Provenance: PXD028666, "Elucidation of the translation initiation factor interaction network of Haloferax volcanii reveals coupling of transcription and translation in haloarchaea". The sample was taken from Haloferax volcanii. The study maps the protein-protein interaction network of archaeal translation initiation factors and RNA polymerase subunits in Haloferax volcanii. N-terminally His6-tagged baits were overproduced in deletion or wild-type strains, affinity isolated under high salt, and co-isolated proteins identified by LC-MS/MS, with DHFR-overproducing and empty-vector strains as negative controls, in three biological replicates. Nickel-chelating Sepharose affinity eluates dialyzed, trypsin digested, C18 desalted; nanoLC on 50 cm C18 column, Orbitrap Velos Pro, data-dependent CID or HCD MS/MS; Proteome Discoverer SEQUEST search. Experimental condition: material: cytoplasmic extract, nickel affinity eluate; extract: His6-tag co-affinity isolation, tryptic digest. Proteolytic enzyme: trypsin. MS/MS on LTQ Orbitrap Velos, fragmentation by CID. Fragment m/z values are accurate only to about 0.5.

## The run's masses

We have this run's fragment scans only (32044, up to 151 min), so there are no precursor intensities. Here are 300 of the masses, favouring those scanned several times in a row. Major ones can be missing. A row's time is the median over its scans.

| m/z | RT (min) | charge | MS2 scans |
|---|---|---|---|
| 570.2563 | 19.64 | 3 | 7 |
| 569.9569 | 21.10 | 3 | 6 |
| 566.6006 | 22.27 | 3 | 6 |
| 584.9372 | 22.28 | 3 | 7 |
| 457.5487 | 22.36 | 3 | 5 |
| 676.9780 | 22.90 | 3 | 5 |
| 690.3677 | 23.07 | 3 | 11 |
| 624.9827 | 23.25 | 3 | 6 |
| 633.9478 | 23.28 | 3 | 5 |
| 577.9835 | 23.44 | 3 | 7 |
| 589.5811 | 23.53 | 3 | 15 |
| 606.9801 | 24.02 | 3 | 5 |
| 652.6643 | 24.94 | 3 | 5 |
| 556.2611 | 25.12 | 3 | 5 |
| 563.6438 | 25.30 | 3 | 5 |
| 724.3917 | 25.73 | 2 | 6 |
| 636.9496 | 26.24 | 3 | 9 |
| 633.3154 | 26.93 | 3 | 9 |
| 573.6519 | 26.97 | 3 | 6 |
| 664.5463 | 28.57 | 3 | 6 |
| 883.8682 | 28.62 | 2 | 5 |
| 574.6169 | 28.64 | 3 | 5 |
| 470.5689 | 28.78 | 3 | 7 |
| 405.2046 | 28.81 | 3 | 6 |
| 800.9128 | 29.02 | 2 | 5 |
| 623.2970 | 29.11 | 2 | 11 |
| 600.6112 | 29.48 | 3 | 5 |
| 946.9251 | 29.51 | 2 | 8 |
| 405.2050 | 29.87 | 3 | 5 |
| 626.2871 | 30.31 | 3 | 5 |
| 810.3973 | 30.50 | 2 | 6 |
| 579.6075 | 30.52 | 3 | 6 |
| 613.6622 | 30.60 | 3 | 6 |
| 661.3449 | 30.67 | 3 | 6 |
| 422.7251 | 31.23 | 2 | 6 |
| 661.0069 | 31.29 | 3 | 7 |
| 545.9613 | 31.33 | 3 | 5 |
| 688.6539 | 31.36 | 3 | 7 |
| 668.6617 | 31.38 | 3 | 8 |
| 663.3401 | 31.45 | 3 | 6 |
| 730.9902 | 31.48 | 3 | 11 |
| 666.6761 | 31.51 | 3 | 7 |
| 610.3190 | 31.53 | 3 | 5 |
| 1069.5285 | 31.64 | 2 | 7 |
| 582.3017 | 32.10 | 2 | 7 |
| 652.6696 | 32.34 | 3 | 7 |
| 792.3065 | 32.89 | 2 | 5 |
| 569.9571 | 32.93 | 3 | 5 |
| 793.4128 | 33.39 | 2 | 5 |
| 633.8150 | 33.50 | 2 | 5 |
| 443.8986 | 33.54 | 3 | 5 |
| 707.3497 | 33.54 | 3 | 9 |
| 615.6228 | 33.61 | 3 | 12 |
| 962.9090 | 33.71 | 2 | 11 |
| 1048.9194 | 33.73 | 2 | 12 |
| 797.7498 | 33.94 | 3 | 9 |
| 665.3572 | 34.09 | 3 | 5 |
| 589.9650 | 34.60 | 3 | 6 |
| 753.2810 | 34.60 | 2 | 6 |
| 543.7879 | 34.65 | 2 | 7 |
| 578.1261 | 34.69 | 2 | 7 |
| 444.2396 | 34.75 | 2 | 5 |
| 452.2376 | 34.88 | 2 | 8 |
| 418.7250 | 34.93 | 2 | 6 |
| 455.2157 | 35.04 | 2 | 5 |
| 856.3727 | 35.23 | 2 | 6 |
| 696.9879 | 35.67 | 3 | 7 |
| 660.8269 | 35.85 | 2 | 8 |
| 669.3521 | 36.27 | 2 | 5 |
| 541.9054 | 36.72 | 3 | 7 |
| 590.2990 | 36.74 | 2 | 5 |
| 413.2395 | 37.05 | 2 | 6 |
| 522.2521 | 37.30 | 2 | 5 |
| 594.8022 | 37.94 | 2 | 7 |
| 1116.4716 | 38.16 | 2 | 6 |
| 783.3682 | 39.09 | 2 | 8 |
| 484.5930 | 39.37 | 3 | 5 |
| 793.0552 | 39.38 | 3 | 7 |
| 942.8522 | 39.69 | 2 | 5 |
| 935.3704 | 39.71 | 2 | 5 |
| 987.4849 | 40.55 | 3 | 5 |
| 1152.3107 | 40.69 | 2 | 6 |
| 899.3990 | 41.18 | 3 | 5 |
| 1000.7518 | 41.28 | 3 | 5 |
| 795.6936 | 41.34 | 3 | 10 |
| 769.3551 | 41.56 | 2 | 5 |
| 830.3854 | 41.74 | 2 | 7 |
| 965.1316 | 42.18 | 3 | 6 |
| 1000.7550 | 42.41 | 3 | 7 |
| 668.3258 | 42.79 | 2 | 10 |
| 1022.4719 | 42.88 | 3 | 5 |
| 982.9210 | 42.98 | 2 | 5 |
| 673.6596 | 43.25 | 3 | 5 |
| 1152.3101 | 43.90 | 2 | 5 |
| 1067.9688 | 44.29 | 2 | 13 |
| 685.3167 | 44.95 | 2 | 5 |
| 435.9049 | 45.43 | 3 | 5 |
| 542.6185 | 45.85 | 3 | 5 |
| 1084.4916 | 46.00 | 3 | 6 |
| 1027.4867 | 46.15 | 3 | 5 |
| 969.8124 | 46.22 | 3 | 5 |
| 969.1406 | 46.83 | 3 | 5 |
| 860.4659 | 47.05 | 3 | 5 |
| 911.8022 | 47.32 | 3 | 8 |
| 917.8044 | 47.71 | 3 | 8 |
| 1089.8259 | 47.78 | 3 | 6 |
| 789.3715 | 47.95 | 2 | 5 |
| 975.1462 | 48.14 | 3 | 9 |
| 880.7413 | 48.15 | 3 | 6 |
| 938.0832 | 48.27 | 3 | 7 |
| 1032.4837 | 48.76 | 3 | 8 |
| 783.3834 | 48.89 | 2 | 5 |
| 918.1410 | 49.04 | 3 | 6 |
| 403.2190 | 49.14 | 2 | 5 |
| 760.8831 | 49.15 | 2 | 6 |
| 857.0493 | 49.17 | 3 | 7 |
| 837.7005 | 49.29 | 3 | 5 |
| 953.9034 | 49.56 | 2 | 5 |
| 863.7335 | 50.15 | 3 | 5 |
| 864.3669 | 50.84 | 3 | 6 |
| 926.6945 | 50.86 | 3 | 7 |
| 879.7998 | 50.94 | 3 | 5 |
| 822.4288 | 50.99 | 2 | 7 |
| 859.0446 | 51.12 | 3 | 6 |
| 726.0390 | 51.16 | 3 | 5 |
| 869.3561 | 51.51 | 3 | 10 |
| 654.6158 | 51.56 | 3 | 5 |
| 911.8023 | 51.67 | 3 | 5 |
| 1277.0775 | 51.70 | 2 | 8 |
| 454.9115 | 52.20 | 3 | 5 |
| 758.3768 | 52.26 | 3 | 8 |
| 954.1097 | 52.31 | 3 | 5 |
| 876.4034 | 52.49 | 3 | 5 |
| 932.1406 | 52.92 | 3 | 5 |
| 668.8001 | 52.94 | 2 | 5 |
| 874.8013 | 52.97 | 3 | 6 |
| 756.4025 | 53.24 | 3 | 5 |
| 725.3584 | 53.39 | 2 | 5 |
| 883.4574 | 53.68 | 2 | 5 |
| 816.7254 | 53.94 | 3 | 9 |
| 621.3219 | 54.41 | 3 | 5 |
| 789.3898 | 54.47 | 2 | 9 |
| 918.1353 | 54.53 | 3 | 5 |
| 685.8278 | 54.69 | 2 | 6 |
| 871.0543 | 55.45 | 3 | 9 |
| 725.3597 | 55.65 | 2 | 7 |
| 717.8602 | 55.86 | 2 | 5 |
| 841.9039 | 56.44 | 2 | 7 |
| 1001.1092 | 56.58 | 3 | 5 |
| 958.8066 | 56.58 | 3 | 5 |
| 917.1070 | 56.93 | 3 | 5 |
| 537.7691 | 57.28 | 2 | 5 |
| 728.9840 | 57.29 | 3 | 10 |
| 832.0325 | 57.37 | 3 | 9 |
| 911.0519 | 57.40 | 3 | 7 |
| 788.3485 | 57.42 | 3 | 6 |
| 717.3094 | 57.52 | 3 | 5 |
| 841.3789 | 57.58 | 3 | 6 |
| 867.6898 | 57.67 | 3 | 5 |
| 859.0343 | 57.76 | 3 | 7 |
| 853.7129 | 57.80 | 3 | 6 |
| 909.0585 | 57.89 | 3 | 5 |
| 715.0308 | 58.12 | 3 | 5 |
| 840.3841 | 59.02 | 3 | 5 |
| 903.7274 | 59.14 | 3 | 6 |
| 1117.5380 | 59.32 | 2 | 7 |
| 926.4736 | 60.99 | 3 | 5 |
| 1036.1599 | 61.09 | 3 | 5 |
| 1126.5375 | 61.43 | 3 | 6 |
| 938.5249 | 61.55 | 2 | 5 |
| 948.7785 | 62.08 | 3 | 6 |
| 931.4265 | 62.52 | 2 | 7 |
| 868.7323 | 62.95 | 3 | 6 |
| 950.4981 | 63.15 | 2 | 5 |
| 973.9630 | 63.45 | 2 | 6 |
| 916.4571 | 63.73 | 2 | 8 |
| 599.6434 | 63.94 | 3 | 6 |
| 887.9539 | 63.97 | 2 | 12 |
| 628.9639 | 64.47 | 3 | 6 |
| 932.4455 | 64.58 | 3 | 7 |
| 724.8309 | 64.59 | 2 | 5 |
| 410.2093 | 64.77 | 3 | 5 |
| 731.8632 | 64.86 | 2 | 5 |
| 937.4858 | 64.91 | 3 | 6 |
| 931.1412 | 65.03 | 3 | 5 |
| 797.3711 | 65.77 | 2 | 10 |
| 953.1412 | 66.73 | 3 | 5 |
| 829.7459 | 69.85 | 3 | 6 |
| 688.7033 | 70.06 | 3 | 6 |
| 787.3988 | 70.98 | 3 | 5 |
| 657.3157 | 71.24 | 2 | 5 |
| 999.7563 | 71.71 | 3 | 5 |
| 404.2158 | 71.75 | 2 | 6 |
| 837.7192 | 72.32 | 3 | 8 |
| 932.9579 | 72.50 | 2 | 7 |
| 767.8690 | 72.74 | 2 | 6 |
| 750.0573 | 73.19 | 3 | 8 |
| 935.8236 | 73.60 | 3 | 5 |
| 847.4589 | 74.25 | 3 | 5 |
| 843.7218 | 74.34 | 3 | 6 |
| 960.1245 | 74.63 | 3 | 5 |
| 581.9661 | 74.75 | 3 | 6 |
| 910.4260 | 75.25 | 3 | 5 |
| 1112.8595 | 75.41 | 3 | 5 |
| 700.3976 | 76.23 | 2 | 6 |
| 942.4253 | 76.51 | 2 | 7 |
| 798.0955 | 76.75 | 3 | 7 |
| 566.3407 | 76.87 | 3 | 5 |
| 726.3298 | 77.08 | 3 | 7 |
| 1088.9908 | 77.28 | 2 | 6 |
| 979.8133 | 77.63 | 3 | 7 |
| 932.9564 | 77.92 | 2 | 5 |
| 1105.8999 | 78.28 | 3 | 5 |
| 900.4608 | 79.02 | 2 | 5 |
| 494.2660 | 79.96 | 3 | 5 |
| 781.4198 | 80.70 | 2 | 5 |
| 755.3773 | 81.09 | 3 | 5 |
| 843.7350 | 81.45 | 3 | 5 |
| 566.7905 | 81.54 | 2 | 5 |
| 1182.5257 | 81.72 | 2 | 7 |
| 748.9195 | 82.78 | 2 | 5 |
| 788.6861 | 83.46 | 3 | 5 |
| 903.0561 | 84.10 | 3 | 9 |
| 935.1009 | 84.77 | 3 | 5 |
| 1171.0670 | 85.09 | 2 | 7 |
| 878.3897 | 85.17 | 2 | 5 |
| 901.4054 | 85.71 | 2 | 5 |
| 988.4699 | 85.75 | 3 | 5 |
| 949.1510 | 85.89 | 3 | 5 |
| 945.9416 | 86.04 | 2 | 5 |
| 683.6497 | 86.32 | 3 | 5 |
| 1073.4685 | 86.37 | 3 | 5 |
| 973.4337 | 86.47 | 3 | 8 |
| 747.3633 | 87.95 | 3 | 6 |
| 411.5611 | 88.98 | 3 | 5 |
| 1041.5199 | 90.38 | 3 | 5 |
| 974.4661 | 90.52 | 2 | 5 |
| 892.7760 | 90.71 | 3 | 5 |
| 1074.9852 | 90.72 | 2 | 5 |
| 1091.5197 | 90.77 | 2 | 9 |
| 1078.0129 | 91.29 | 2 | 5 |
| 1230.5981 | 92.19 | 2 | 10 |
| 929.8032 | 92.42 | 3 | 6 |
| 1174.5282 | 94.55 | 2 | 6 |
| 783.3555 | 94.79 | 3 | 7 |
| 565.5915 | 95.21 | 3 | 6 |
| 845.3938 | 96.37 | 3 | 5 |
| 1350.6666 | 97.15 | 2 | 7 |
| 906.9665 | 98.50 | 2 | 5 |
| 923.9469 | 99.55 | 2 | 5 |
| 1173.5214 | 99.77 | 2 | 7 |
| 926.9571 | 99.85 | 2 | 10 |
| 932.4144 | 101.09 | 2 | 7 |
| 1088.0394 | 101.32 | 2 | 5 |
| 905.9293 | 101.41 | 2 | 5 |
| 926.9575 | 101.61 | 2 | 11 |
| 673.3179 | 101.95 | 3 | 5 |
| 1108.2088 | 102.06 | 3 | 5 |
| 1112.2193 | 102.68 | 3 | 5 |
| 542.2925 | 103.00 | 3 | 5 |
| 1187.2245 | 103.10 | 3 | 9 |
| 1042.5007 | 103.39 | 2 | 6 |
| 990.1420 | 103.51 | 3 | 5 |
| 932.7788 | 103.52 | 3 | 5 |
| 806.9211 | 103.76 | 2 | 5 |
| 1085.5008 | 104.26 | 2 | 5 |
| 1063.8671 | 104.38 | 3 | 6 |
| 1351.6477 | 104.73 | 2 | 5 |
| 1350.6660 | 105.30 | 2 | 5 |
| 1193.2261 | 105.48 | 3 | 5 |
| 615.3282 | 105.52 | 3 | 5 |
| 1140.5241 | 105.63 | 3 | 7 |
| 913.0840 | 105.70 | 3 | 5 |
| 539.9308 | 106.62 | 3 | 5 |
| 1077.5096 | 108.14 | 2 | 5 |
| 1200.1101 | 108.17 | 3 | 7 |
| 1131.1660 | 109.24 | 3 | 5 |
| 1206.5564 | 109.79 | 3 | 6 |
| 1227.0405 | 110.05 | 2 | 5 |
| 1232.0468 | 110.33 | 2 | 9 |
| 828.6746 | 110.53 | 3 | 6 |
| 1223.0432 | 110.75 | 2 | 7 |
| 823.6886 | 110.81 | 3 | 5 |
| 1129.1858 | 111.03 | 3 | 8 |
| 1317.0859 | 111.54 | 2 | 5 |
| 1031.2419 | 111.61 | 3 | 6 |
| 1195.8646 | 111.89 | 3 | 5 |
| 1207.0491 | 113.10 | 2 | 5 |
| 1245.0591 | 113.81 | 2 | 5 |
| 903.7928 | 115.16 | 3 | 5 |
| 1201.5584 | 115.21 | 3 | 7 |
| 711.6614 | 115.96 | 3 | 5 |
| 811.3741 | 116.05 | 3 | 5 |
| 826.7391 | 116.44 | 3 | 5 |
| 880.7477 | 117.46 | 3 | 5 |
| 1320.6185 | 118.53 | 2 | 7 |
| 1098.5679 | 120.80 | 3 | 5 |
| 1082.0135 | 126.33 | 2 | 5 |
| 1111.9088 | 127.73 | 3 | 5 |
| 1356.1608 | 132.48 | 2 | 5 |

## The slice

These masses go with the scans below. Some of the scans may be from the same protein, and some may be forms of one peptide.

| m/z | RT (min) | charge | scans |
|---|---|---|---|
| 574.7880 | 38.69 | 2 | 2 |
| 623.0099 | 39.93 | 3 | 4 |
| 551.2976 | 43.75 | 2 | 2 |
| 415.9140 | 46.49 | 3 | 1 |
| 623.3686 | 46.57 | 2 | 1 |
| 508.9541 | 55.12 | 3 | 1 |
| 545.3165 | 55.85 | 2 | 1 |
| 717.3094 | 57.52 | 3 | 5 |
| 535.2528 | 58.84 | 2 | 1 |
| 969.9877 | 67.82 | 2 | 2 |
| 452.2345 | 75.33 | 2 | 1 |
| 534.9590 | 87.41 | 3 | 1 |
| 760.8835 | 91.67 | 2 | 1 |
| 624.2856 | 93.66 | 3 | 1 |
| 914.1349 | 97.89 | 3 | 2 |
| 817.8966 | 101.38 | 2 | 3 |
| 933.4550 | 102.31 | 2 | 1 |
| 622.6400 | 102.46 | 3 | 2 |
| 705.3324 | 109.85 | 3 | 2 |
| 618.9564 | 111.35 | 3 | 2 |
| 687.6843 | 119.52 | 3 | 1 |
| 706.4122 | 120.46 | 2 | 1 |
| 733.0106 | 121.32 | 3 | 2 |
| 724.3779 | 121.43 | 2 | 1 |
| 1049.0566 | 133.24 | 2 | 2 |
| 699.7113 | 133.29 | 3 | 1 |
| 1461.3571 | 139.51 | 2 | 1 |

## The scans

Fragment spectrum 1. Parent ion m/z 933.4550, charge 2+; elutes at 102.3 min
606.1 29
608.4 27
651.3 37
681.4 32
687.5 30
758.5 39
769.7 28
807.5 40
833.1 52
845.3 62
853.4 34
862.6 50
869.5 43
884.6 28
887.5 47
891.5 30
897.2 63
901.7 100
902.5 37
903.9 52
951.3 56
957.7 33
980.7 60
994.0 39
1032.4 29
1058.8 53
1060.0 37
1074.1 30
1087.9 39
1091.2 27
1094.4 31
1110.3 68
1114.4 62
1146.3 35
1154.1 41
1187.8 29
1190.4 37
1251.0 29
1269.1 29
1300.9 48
Fragment ions: 687.5 y6, 758.5 y7 +A, 957.7 y9 +AQ, 1058.8 y10 +T, 1187.8 y11 +E, 1300.9 y12 +L, 651.3 y12(2+), 980.7 b9
Leading candidate: AHEEVLETAQAAFEAIH
Estimated confidence: almost certain

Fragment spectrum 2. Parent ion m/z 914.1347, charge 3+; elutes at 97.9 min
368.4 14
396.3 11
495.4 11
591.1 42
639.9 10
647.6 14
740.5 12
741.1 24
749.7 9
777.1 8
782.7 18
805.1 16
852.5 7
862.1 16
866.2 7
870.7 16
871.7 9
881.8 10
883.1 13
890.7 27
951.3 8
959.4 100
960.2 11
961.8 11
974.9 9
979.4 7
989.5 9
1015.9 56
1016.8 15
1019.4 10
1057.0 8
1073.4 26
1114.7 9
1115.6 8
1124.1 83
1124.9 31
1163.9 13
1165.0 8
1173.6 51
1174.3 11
Fragment ions: 870.7 y9, 591.1 y12(2+) +PGR, 647.6 y13(2+) +L, 740.5 y14(2+) +W, 805.1 y15(2+) +E, 862.1 y16(2+) +N, 890.7 y17(2+) +G, 959.4 y18(2+) +H, 639.9 y18(3+), 1015.9 y19(2+) +I, 1073.4 y20(2+) +D, 1124.1 y21(2+) +T, 749.7 y21(3+), 1173.6 y22(2+) +V, 782.7 y22(3+), 396.3 b5, 495.4 b6 +V, 961.8 b10, 852.5 y9-18, 881.8 y17-18(2+), 368.4 a5, 1114.7 b12-18 or y21-18(2+), 871.7 y9 M+1
Leading candidate: [-17.0265]-QAGGVVTDIHGNEWLPGRPGLVASNGR
Estimated confidence: highly likely

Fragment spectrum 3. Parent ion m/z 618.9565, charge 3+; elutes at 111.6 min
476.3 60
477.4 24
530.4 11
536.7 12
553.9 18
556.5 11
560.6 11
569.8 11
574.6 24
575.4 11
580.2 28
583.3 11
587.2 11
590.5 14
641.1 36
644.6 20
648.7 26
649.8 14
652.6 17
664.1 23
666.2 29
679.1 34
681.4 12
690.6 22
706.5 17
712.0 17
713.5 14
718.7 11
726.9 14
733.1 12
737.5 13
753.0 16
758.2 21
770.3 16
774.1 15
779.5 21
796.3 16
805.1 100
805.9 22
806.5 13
Fragment ions: 476.3 y4, 779.5 y7 +DGM, 805.1 y14(2+), 690.6 b12(2+), 477.4 y4 M+1
Leading candidate: FVDLSHTFEDGMPGFR
Estimated confidence: highly likely

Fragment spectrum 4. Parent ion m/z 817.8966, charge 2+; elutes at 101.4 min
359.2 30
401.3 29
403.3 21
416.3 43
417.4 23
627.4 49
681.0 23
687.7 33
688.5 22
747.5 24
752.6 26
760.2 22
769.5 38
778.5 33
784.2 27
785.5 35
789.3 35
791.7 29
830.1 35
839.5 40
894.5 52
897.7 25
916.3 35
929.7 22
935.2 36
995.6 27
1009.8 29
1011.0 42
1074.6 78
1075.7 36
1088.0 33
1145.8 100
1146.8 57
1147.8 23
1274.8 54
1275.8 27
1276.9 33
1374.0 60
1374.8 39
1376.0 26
Fragment ions: 1145.8 y10, 1276.9 y11 +M, 359.2 b4, 1074.6 b10, 1274.8 b12 +AE, 1374.0 b13 +V, 687.7 b13(2+), 1075.7 b10 M+1, 1146.8 y10 M+1, 1275.8 b12 M+1, 1374.8 b13 M+1
Leading candidate: DTAAMPIRAFAEVDQ
Estimated confidence: almost certain

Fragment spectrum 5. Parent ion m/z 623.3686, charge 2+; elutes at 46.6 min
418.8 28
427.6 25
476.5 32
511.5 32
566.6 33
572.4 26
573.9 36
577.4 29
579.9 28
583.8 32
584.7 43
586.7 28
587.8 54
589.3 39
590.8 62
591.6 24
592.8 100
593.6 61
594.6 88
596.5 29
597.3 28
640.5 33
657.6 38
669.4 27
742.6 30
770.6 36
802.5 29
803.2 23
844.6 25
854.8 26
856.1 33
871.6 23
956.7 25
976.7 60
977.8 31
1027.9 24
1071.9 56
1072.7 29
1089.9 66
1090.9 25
Fragment ions: 476.5 y4, 976.7 y9, 1089.9 y10 +I, 657.6 b6, 770.6 b7 +L, 871.6 b8 +T, 1071.9 b10 +LS, 572.4 y5-17, 511.5 b5-18, 854.8 b8-17, 742.6 a7, 956.7 a9, 977.8 y9 M+1, 1072.7 b10 M+1, 1090.9 y10 M+1
Leading candidate: RIGTTQLTLSR
Estimated confidence: almost certain

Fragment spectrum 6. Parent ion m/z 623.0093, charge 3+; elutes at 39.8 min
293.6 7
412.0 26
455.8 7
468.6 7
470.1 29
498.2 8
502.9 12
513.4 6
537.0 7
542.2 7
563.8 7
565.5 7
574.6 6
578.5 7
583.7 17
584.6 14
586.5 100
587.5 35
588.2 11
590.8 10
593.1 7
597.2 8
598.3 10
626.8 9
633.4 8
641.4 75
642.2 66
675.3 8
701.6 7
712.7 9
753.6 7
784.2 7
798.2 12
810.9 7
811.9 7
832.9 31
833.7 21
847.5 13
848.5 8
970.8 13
Fragment ions: 586.5 y6, 293.6 y6(2+), 626.8 y12(2+), 583.7 b11(2+), 641.4 b12(2+) +D, 598.3 b6-18, 588.2 a6 or y17-18(3+), 587.5 y6 M+1
Leading candidate: SVTGDRPVVVRDPGGTVR
Estimated confidence: about even

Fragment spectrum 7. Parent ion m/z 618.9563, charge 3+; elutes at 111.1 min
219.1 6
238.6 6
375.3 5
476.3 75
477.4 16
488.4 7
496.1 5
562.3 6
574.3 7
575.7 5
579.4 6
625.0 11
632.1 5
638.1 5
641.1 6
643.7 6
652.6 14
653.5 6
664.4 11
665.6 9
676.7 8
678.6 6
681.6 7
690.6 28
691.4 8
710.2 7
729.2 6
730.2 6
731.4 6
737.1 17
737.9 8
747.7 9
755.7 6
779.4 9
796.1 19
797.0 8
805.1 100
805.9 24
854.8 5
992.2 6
The same precursor as scan 3 and at about the same time. The peaks in common include scan 3's b12(2+), y4, y7 and y14(2+).
Fragment ions: 476.3 y4, 664.4 y6 +GM, 779.4 y7 +D, 747.7 y13(2+), 805.1 y14(2+) +D, 562.3 b5, 625.0 b11(2+), 690.6 b12(2+) +M, 796.1 y14-18(2+), 219.1 a2, 477.4 y4 M+1
Leading candidate: FVDLSHTFEDGMPGFR
Estimated confidence: almost certain

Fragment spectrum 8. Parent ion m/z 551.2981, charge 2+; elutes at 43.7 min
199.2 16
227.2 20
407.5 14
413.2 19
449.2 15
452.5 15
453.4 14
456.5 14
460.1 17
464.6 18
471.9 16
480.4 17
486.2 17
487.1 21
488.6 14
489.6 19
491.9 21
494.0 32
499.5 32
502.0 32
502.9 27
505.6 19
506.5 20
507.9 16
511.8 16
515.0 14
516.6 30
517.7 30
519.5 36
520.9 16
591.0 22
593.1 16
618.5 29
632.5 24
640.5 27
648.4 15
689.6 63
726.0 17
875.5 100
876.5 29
Fragment ions: 618.5 y6, 689.6 y7 +A, 875.5 y9 +GE, 227.2 b2 +LI, 413.2 b4 +GE, 199.2 a2, 876.5 y9 M+1
Leading candidate: LIGEATADGVR
Estimated confidence: highly likely

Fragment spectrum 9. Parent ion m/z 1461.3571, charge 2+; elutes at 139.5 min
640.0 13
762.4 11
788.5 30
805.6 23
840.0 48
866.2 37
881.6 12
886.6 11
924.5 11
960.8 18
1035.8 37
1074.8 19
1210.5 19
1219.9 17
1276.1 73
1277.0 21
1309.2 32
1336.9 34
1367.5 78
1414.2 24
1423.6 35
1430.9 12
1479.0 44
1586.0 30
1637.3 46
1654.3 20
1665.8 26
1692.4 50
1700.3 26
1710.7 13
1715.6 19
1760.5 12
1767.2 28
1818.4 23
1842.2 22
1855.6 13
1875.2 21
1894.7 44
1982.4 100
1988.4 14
Fragment ions: none made
Leading candidate: none found

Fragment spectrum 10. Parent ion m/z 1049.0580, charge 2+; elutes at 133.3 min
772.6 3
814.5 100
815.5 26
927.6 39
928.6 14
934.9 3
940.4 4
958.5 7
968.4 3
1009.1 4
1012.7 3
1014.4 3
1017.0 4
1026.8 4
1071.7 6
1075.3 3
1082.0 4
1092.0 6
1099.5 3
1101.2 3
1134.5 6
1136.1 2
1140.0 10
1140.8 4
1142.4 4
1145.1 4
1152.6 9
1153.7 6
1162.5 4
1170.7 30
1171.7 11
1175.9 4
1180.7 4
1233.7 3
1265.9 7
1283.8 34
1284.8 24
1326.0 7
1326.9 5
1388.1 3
Fragment ions: 814.5 y8, 927.6 y9 +L, 1026.8 y10 +V, 1326.0 y13 +GEL, 772.6 b7, 958.5 b9 +GE, 1071.7 b10 +L, 1170.7 b11 +V, 1283.8 b12 +L, 1152.6 b11-18, 1265.9 b12-18, 815.5 y8 M+1, 928.6 y9 M+1, 1153.7 b11-18 M+1, 1171.7 b11 M+1, 1284.8 b12 M+1, 1326.9 y13 M+1
Leading candidate: DISDLDIGELVLPGTVVDAR
Estimated confidence: highly likely

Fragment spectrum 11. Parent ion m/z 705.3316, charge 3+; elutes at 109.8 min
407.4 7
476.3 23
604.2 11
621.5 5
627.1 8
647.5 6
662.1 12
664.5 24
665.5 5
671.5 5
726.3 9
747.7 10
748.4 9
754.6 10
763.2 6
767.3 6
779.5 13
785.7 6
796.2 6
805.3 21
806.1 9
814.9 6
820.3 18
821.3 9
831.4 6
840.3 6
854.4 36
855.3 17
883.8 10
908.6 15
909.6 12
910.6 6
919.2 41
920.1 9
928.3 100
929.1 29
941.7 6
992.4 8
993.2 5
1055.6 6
Relative to scan 3, the neutral mass is about 259.13 Da heavier. The peaks in common include scan 3's y4, y7 and y14(2+). Shifted by that mass, divided by the ion's charge: scan 3's b12(2+) to 820.3 (b14(2+) here).
Fragment ions: 476.3 y4, 664.5 y6 +GM, 779.5 y7 +D, 908.6 y8 +E, 1055.6 y9 +F, 747.7 y13(2+), 805.3 y14(2+) +D, 854.4 y15(2+) +V, 928.3 y16(2+) +F, 992.4 y17(2+) +K, 662.1 y17(3+), 407.4 b3 +MKF, 621.5 b5 +VD, 604.2 b10(2+), 726.3 b12(2+) +ED, 754.6 b13(2+) +G, 820.3 b14(2+) +M, 796.2 y14-18(2+), 919.2 y16-18(2+), 941.7 b8-17, 665.5 y6 M+1
Leading candidate: MKFVDLSHTFEDGMPGFR
Estimated confidence: almost certain

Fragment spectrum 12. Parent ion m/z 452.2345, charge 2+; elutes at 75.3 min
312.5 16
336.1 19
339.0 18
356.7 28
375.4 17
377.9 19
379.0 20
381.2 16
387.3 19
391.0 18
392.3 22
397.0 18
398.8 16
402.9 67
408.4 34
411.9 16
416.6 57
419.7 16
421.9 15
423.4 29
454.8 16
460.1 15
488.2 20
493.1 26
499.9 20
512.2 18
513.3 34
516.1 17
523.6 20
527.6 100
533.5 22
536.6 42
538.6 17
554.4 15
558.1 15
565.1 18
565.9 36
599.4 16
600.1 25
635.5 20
Fragment ions: none made
Leading candidate: none found

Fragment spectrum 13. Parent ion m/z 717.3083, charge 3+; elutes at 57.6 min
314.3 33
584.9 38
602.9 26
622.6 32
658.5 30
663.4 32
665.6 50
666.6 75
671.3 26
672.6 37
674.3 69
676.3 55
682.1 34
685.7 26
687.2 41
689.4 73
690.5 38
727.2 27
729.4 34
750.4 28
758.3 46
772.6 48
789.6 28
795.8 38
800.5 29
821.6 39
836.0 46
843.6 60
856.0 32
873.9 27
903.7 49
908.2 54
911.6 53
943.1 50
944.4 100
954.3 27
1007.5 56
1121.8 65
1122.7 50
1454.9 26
Fragment ions: none made
Leading candidate: unassigned

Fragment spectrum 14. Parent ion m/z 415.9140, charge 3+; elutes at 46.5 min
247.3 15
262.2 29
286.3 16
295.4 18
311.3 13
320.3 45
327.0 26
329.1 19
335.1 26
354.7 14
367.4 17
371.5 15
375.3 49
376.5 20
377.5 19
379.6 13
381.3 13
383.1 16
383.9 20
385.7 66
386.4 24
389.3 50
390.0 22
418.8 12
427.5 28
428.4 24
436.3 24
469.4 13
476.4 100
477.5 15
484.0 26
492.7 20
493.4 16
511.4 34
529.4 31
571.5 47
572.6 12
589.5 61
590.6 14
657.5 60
Fragment ions: 262.2 y2 +SR, 375.3 y3 +L, 476.4 y4 +T, 589.5 y5 +L, 295.4 y5(2+), 529.4 b5, 657.5 b6 +Q, 385.7 b7(2+) +L, 436.3 b8(2+) +T, 320.3 b6-18(2+), 427.5 b8-18(2+), 477.5 y4 M+1, 590.6 y5 M+1
Leading candidate: RIGTTQLTLSR
Estimated confidence: almost certain

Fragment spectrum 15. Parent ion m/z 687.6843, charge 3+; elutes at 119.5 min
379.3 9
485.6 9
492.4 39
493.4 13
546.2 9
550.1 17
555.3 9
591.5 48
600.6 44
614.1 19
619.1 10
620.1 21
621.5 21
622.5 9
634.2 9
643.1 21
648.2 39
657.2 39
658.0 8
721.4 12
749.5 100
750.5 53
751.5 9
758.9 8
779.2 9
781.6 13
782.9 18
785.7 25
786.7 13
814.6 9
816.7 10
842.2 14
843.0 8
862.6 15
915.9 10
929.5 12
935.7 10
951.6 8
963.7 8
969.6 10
Fragment ions: 379.3 y3 +FGR, 492.4 y4 +I, 621.5 y5 +E, 749.5 y7 +AG, 862.6 y8 +L, 963.7 y9 +T, 758.9 y14(2+), 620.1 y17(3+) +PED, 969.6 b9, 485.6 b9(2+), 550.1 b10(2+) +E, 600.6 b11(2+) +T, 657.2 b12(2+) +L, 785.7 b15(2+) +AGE, 842.2 b16(2+) +I, 951.6 b9-18, 591.5 b11-18(2+), 648.2 b12-18(2+), 493.4 y4 M+1, 622.5 y5 M+1, 750.5 y7 M+1
Leading candidate: FGPEDRPAVETLAGEIFGR
Estimated confidence: almost certain

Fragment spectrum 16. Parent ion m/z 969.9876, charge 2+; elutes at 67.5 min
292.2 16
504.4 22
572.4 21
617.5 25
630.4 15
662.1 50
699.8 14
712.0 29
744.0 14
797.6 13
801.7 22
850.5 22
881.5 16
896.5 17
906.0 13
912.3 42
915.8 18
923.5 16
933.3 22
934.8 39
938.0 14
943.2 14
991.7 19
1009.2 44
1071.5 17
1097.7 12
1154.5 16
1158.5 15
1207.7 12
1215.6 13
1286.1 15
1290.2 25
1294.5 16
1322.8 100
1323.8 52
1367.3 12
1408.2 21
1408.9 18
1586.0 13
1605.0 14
Fragment ions: 881.5 y9, 1322.8 y14, 662.1 y14(2+), 617.5 b6, 1605.0 b17, 1207.7 y13-18, 1323.8 y14 M+1
Leading candidate: LLGAYVPEGSASTGETATSK
Estimated confidence: about even

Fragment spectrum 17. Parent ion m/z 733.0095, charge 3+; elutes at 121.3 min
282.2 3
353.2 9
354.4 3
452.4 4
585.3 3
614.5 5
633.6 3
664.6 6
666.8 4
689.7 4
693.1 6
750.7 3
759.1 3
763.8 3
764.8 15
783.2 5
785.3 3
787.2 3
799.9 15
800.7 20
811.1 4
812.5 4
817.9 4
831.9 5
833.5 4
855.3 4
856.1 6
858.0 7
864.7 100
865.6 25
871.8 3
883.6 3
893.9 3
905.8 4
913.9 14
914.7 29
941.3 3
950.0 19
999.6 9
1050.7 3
Fragment ions: 585.3 y9(2+), 664.6 y11(2+) +TG, 764.8 y13(2+) +AE, 799.9 y14(2+) +A, 864.7 y15(2+) +E, 913.9 y16(2+) +V, 282.2 b3-18, 353.2 b4-18, 354.4 b4-18 M+1
Leading candidate: EAVAVEAAETGAEYAFEHFR
Estimated confidence: highly likely

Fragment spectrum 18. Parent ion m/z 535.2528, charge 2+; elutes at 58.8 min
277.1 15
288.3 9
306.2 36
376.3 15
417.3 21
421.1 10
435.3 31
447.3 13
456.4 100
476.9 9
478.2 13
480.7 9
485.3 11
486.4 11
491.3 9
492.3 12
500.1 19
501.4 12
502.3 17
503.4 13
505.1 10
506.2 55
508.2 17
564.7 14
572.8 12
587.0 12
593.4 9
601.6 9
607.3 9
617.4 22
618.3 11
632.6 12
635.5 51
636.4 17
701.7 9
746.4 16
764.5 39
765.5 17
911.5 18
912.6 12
Fragment ions: 635.5 y5, 764.5 y6 +E, 911.5 y7 +F, 456.4 y7(2+), 288.3 b3-18 or y2-18, 306.2 y2 or b3, 417.3 b4-18 or y3-18, 435.3 y3 or b4, 617.4 b6-18 or y5-18, 746.4 b7-18 or y6-18, 636.4 y5 M+1, 765.5 y6 M+1, 912.6 y7 M+1
Leading candidate: SAFEVTEMR
Estimated confidence: almost certain

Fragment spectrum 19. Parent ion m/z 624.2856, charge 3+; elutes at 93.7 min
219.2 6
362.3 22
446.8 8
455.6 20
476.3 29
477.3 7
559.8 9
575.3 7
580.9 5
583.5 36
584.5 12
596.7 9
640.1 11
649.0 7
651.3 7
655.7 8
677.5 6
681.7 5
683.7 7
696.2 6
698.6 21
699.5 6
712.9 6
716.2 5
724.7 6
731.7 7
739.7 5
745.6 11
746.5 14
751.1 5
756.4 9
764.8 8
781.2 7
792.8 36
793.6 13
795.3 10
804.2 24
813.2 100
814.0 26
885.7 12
Relative to scan 3, this peptide measures about 15.99 Da heavier. The peaks in common include that scan's y4. Shifted by that mass, divided by the ion's charge: that scan's b12(2+) to 698.6, y7 to 795.3, y14(2+) to 813.2.
Fragment ions: 476.3 y4, 795.3 y7 +DGM[+15.9949], 655.7 y11(2+), 813.2 y14(2+) +DLS, 362.3 b3 +FVD, 596.7 b10(2+), 698.6 b12(2+) +GM[+15.9949], 219.2 a2, 477.3 y4 M+1
Leading candidate: FVDLSHTFEDGM[+15.9949]PGFR
Estimated confidence: almost certain

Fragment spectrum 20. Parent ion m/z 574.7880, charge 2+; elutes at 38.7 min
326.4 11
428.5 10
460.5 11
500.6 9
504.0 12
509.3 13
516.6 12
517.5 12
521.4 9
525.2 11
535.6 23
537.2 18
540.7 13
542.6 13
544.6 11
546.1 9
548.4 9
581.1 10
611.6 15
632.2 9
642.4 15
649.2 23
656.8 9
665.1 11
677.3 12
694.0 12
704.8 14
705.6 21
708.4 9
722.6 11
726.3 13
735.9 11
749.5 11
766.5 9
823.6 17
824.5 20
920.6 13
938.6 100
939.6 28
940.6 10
Fragment ions: 537.2 y4, 766.5 y6 +TQ, 823.6 y7 +G, 938.6 y8 +D, 326.4 b3 +PID, 726.3 b7, 749.5 y6-17, 708.4 b7-18, 939.6 y8 M+1
Leading candidate: PIDGTQNFTR
Estimated confidence: almost certain

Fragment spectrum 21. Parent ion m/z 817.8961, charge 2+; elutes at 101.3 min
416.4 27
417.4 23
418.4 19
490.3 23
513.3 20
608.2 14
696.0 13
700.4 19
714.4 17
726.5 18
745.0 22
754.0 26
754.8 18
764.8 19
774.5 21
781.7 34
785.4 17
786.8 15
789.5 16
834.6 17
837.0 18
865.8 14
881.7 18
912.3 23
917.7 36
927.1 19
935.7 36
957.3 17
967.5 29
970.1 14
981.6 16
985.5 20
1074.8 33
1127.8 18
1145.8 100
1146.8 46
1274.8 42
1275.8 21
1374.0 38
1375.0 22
Same precursor as scan 4 and at about the same time. Recurring here: that scan's b10, b12, b13 and y10.
Fragment ions: 935.7 y8, 1145.8 y10 +PI, 700.4 b7, 1074.8 b10 +RAF, 1274.8 b12 +AE, 1374.0 b13 +V, 745.0 b14(2+) +D, 490.3 y4 or b5, 1127.8 y10-18 or b11-18, 1146.8 y10 M+1, 1275.8 b12 M+1, 1375.0 b13 M+1
Leading candidate: DTAAMPIRAFAEVDQ
Estimated confidence: almost certain

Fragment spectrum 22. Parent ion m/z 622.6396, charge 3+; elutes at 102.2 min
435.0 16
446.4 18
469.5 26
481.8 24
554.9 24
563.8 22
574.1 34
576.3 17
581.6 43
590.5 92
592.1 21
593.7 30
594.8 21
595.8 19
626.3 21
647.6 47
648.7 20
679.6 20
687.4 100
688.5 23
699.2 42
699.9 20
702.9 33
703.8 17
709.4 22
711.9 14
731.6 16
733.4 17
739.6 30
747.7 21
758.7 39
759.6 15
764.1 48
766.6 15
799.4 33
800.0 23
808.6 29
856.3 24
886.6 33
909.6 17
Fragment ions: 469.5 y4, 687.4 y6 +AF, 758.7 y7 +A, 886.6 y8 +Q, 679.6 b6, 808.6 b7 +E, 909.6 b8 +T, 554.9 b10(2+) +AQ, 590.5 b11(2+) +A, 626.3 b12(2+) +A, 764.1 b14(2+) +FE, 799.4 b15(2+) +A, 856.3 b16(2+) +I, 446.4 b8-18(2+), 581.6 b11-18(2+), 688.5 y6 M+1, 759.6 y7 M+1
Leading candidate: AHEEVLETAQAAFEAIH
Estimated confidence: almost certain

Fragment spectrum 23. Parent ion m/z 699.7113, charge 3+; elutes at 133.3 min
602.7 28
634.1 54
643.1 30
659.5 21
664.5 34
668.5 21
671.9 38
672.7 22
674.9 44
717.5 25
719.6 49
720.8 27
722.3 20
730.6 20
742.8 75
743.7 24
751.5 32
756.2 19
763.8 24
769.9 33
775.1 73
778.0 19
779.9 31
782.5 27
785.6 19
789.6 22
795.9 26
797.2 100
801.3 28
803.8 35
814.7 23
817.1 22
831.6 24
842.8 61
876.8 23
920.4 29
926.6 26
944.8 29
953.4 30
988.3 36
Fragment ions: 717.5 y7, 659.5 b6, 719.6 b14(2+), 769.9 b15(2+) +T
Leading candidate: DISDLDIGELVLPGTVVDAR
Estimated confidence: about even

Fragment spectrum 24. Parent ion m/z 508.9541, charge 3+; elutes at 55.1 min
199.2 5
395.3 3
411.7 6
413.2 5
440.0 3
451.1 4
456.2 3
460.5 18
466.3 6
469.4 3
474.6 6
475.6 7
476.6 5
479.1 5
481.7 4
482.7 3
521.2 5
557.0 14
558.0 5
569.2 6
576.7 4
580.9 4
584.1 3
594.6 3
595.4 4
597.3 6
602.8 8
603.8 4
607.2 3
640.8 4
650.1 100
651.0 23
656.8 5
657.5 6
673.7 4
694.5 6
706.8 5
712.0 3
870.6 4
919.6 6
Fragment ions: 557.0 y11(2+), 650.1 y13(2+) +GE, 413.2 b4, 395.3 b4-18, 466.3 b5-18, 199.2 a2
Leading candidate: LIGEATADGVRVAPR
Estimated confidence: more likely than not

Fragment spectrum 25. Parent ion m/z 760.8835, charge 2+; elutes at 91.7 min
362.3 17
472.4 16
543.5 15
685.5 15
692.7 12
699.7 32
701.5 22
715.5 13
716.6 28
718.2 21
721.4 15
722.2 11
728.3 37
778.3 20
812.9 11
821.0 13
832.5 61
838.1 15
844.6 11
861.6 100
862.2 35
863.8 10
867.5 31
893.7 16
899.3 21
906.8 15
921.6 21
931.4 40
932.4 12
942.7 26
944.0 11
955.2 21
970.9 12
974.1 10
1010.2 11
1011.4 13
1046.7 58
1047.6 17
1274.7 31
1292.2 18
Fragment ions: 472.4 y4, 543.5 y5 +A, 715.5 y7 +DG, 844.6 y8 +E, 931.4 y9 +S, 1046.7 y10 +D, 1274.7 y12 +DI, 362.3 b3 +FVD, 921.6 b8, 932.4 y9 M+1, 1047.6 y10 M+1
Leading candidate: FVDIDSEDGAALIR
Estimated confidence: almost certain

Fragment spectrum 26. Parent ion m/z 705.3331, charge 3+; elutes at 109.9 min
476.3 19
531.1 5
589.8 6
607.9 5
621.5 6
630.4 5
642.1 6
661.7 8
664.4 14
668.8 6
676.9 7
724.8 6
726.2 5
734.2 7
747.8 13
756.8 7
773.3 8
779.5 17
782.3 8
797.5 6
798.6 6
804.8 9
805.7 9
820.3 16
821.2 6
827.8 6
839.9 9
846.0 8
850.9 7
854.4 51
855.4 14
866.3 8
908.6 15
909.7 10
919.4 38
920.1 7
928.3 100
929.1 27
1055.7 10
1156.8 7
The same precursor as scan 11 and at about the same time. The peaks in common include scan 11's y4, y6, y7, y8, y9, y13(2+), y15(2+) and y16(2+).
Fragment ions: 476.3 y4, 664.4 y6 +GM, 779.5 y7 +D, 908.6 y8 +E, 1055.7 y9 +F, 1156.8 y10 +T, 747.8 y13(2+) +LSH, 854.4 y15(2+) +VD, 928.3 y16(2+) +F, 621.5 b5, 668.8 b11(2+), 726.2 b12(2+) +D, 820.3 b14(2+) +GM, 919.4 y16-18(2+), 909.7 y8 M+1
Leading candidate: MKFVDLSHTFEDGMPGFR
Estimated confidence: almost certain

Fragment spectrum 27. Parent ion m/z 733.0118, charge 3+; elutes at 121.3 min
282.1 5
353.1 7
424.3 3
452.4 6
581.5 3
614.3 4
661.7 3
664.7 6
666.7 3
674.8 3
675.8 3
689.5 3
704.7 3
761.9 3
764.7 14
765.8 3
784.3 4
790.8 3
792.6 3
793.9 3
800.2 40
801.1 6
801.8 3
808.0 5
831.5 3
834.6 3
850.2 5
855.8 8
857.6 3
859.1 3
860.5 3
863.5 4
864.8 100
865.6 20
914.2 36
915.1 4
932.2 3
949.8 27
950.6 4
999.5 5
The same precursor as scan 17 and at about the same time. Shared peaks include that scan's y13(2+), y14(2+), y15(2+) and y16(2+).
Fragment ions: 764.7 y13(2+), 800.2 y14(2+) +A, 864.8 y15(2+) +E, 914.2 y16(2+) +V, 949.8 y17(2+) +A, 282.1 b3-18, 855.8 y15-18(2+) or y15-17(2+)
Leading candidate: EAVAVEAAETGAEYAFEHFR
Estimated confidence: highly likely

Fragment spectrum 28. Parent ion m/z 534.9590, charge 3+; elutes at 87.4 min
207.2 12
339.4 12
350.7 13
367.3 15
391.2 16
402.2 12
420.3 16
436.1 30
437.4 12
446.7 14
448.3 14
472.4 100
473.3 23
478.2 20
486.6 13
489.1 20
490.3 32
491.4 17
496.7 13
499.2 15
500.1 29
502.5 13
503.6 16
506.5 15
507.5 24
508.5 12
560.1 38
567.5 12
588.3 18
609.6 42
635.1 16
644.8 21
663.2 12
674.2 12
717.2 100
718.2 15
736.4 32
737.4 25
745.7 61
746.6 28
Fragment ions: 391.2 y3 +PFK, 478.2 y4 +S, 446.7 y7(2+) +NHY, 503.6 y8(2+) +L, 560.1 y9(2+) +L, 609.6 y10(2+) +V, 644.8 y11(2+) +A, 717.2 y13(2+) +SG, 745.7 y14(2+) +G
Leading candidate: LGSGAVLLNHYSPFK
Estimated confidence: almost certain

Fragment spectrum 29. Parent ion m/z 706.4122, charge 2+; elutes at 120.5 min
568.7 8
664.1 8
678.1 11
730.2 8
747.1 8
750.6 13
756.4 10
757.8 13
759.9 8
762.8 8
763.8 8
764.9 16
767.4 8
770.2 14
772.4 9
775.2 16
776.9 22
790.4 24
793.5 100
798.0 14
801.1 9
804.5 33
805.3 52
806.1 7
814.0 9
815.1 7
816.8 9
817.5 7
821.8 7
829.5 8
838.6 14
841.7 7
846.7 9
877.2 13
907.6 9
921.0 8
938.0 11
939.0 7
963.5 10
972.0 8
Fragment ions: none made
Leading candidate: unidentified

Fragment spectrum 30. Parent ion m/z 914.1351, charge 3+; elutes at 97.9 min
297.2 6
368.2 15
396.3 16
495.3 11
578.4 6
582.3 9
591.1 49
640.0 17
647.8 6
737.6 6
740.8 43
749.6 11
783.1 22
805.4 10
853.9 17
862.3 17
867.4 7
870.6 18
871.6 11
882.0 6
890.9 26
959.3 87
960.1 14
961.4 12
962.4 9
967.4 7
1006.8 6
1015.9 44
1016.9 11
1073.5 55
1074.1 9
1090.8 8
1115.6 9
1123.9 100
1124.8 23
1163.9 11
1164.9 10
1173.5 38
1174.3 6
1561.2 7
The same precursor as scan 2 and at about the same time. Shared peaks include scan 2's y17(2+), y18(2+), y18(3+), y19(2+), y20(2+), y21(2+), y21(3+) and y22(2+).
Fragment ions: 870.6 y9, 591.1 y12(2+) +PGR, 647.8 y13(2+) +L, 740.8 y14(2+) +W, 805.4 y15(2+) +E, 862.3 y16(2+) +N, 890.9 y17(2+) +G, 959.3 y18(2+) +H, 640.0 y18(3+), 1015.9 y19(2+) +I, 1073.5 y20(2+) +D, 1123.9 y21(2+) +T, 749.6 y21(3+), 1173.5 y22(2+) +V, 297.2 b4, 396.3 b5 +V, 495.3 b6 +V, 961.4 b10, 1006.8 y19-18(2+), 578.4 b7-18, 1115.6 b12-17, 368.2 a5, 853.9 y25(3+) or y16-17(2+), 871.6 y9 M+1, 962.4 b10 M+1
Leading candidate: [-17.0265]-QAGGVVTDIHGNEWLPGRPGLVASNGR
Estimated confidence: almost certain

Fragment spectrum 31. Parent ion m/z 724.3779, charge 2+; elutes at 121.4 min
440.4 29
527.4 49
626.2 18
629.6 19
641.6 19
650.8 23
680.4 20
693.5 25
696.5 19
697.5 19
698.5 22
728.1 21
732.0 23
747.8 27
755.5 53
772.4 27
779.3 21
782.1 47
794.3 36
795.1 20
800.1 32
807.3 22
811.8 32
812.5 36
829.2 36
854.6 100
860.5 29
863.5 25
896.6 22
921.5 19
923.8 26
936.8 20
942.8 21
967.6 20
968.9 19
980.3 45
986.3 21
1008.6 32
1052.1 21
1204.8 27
Fragment ions: 440.4 y4, 527.4 y5 +S, 755.5 y7 +DL, 854.6 y8 +V, 967.6 y9 +I, 693.5 b6, 921.5 b8 +DL, 1008.6 b9 +S, 1204.8 b11 +PV
Leading candidate: MDFSIVDLSPVPK
Estimated confidence: almost certain

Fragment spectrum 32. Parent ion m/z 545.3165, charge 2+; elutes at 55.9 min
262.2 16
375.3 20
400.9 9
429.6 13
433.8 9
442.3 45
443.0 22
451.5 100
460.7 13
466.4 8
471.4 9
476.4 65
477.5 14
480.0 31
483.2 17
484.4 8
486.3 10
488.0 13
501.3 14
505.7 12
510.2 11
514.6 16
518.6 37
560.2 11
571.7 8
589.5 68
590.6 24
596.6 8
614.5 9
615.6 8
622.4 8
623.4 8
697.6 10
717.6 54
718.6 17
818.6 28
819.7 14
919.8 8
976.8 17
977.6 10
Compared with scan 14, the neutral mass is about 156.10 Da lighter. Shared peaks include that scan's y2, y3, y4 and y5. Moved by the same mass: scan 14's b6 to 501.3 (b5 here).
Fragment ions: 262.2 y2 +SR, 375.3 y3 +L, 476.4 y4 +T, 589.5 y5 +L, 717.6 y6 +Q, 818.6 y7 +T, 919.8 y8 +T, 460.7 y8(2+), 976.8 y9 +G, 501.3 b5, 614.5 b6 +L, 451.5 y8-18(2+), 480.0 y9-18(2+), 697.6 b7-18, 477.5 y4 M+1, 590.6 y5 M+1, 718.6 y6 M+1, 819.7 y7 M+1, 977.6 y9 M+1
Leading candidate: IGTTQLTLSR
Estimated confidence: almost certain

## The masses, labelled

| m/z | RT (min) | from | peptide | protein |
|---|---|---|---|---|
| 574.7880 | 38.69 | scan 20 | PIDGTQNFTR | fructose-bisphosphatase (A0A8T5C6Z5) |
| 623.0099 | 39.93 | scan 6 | SVTGDRPVVVRDPGGTVR (only a guess) | polB, if the peptide is right |
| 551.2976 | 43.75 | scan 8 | LIGEATADGVR | homoserine dehydrogenase (A0A8T5CZ78) |
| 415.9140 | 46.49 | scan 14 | RIGTTQLTLSR | fructose-bisphosphatase (A0A8T5C6Z5) |
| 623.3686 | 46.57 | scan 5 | RIGTTQLTLSR | fructose-bisphosphatase (A0A8T5C6Z5) |
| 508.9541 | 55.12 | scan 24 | LIGEATADGVRVAPR (uncertain) | homoserine dehydrogenase (A0A8T5CZ78), if the peptide is right |
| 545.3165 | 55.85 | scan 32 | IGTTQLTLSR | fructose-bisphosphatase (A0A8T5C6Z5) |
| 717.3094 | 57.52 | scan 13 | no label | - |
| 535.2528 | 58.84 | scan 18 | SAFEVTEMR | Cyclase family protein (A0A8T5CKC7) |
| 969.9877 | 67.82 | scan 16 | LLGAYVPEGSASTGETATSK (uncertain) | polB, if the peptide is right |
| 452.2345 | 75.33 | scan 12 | no label | - |
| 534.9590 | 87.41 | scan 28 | LGSGAVLLNHYSPFK | LLM class flavin-dependent oxidoreductase (A0A8T5C7F0) |
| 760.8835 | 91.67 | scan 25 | FVDIDSEDGAALIR | polB |
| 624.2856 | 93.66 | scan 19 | FVDLSHTFEDGM[+15.9949]PGFR | Cyclase family protein (A0A8T5CKC7) |
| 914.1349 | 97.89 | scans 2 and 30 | [-17.0265]-QAGGVVTDIHGNEWLPGRPGLVASNGR | fructose-bisphosphatase (A0A8T5C6Z5) |
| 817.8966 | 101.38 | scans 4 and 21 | DTAAMPIRAFAEVDQ | Cyclase family protein (A0A8T5CKC7) |
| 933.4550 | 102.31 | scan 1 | AHEEVLETAQAAFEAIH | fructose-bisphosphatase (A0A8T5C6Z5) |
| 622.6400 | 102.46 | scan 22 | AHEEVLETAQAAFEAIH | fructose-bisphosphatase (A0A8T5C6Z5) |
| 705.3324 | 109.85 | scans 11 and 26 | MKFVDLSHTFEDGMPGFR | Cyclase family protein (A0A8T5CKC7) |
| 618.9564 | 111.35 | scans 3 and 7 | FVDLSHTFEDGMPGFR | Cyclase family protein (A0A8T5CKC7) |
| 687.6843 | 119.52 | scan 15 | FGPEDRPAVETLAGEIFGR | fructose-bisphosphatase (A0A8T5C6Z5) |
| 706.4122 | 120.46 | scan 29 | no label | - |
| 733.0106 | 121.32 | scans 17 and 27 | EAVAVEAAETGAEYAFEHFR | fructose-bisphosphatase (A0A8T5C6Z5) |
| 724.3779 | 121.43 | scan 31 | MDFSIVDLSPVPK | LLM class flavin-dependent oxidoreductase (A0A8T5C7F0) |
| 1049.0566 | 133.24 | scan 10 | DISDLDIGELVLPGTVVDAR | Cyclase family protein (A0A8T5CKC7) |
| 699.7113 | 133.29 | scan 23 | DISDLDIGELVLPGTVVDAR (uncertain) | Cyclase family protein (A0A8T5CKC7), if the peptide is right |
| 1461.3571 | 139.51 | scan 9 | no label | - |

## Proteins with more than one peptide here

- Scans 1, 2, 5, 14, 15, 17, 20, 22, 27, 30 and 32: 7 peptides of fructose-bisphosphatase (JK351_18320, A0A8T5C6Z5). These scans cover residues 7-26, 87-96, 160-178, 184-194 and 224-267 of its 267 residues.
- Scans 3, 4, 7, 10, 11, 18, 19, 21 and 26: 5 peptides of Cyclase family protein (JK351_19625, A0A8T5CKC7). These scans cover residues 1-18, 50-58, 79-98 and 213-227 of its 227 residues. Scan 23 may belong here too.
- Scans 28 and 31: 2 peptides of LLM class flavin-dependent oxidoreductase (JK351_02200, A0A8T5C7F0). These scans cover residues 1-13 and 72-86 of its 340 residues.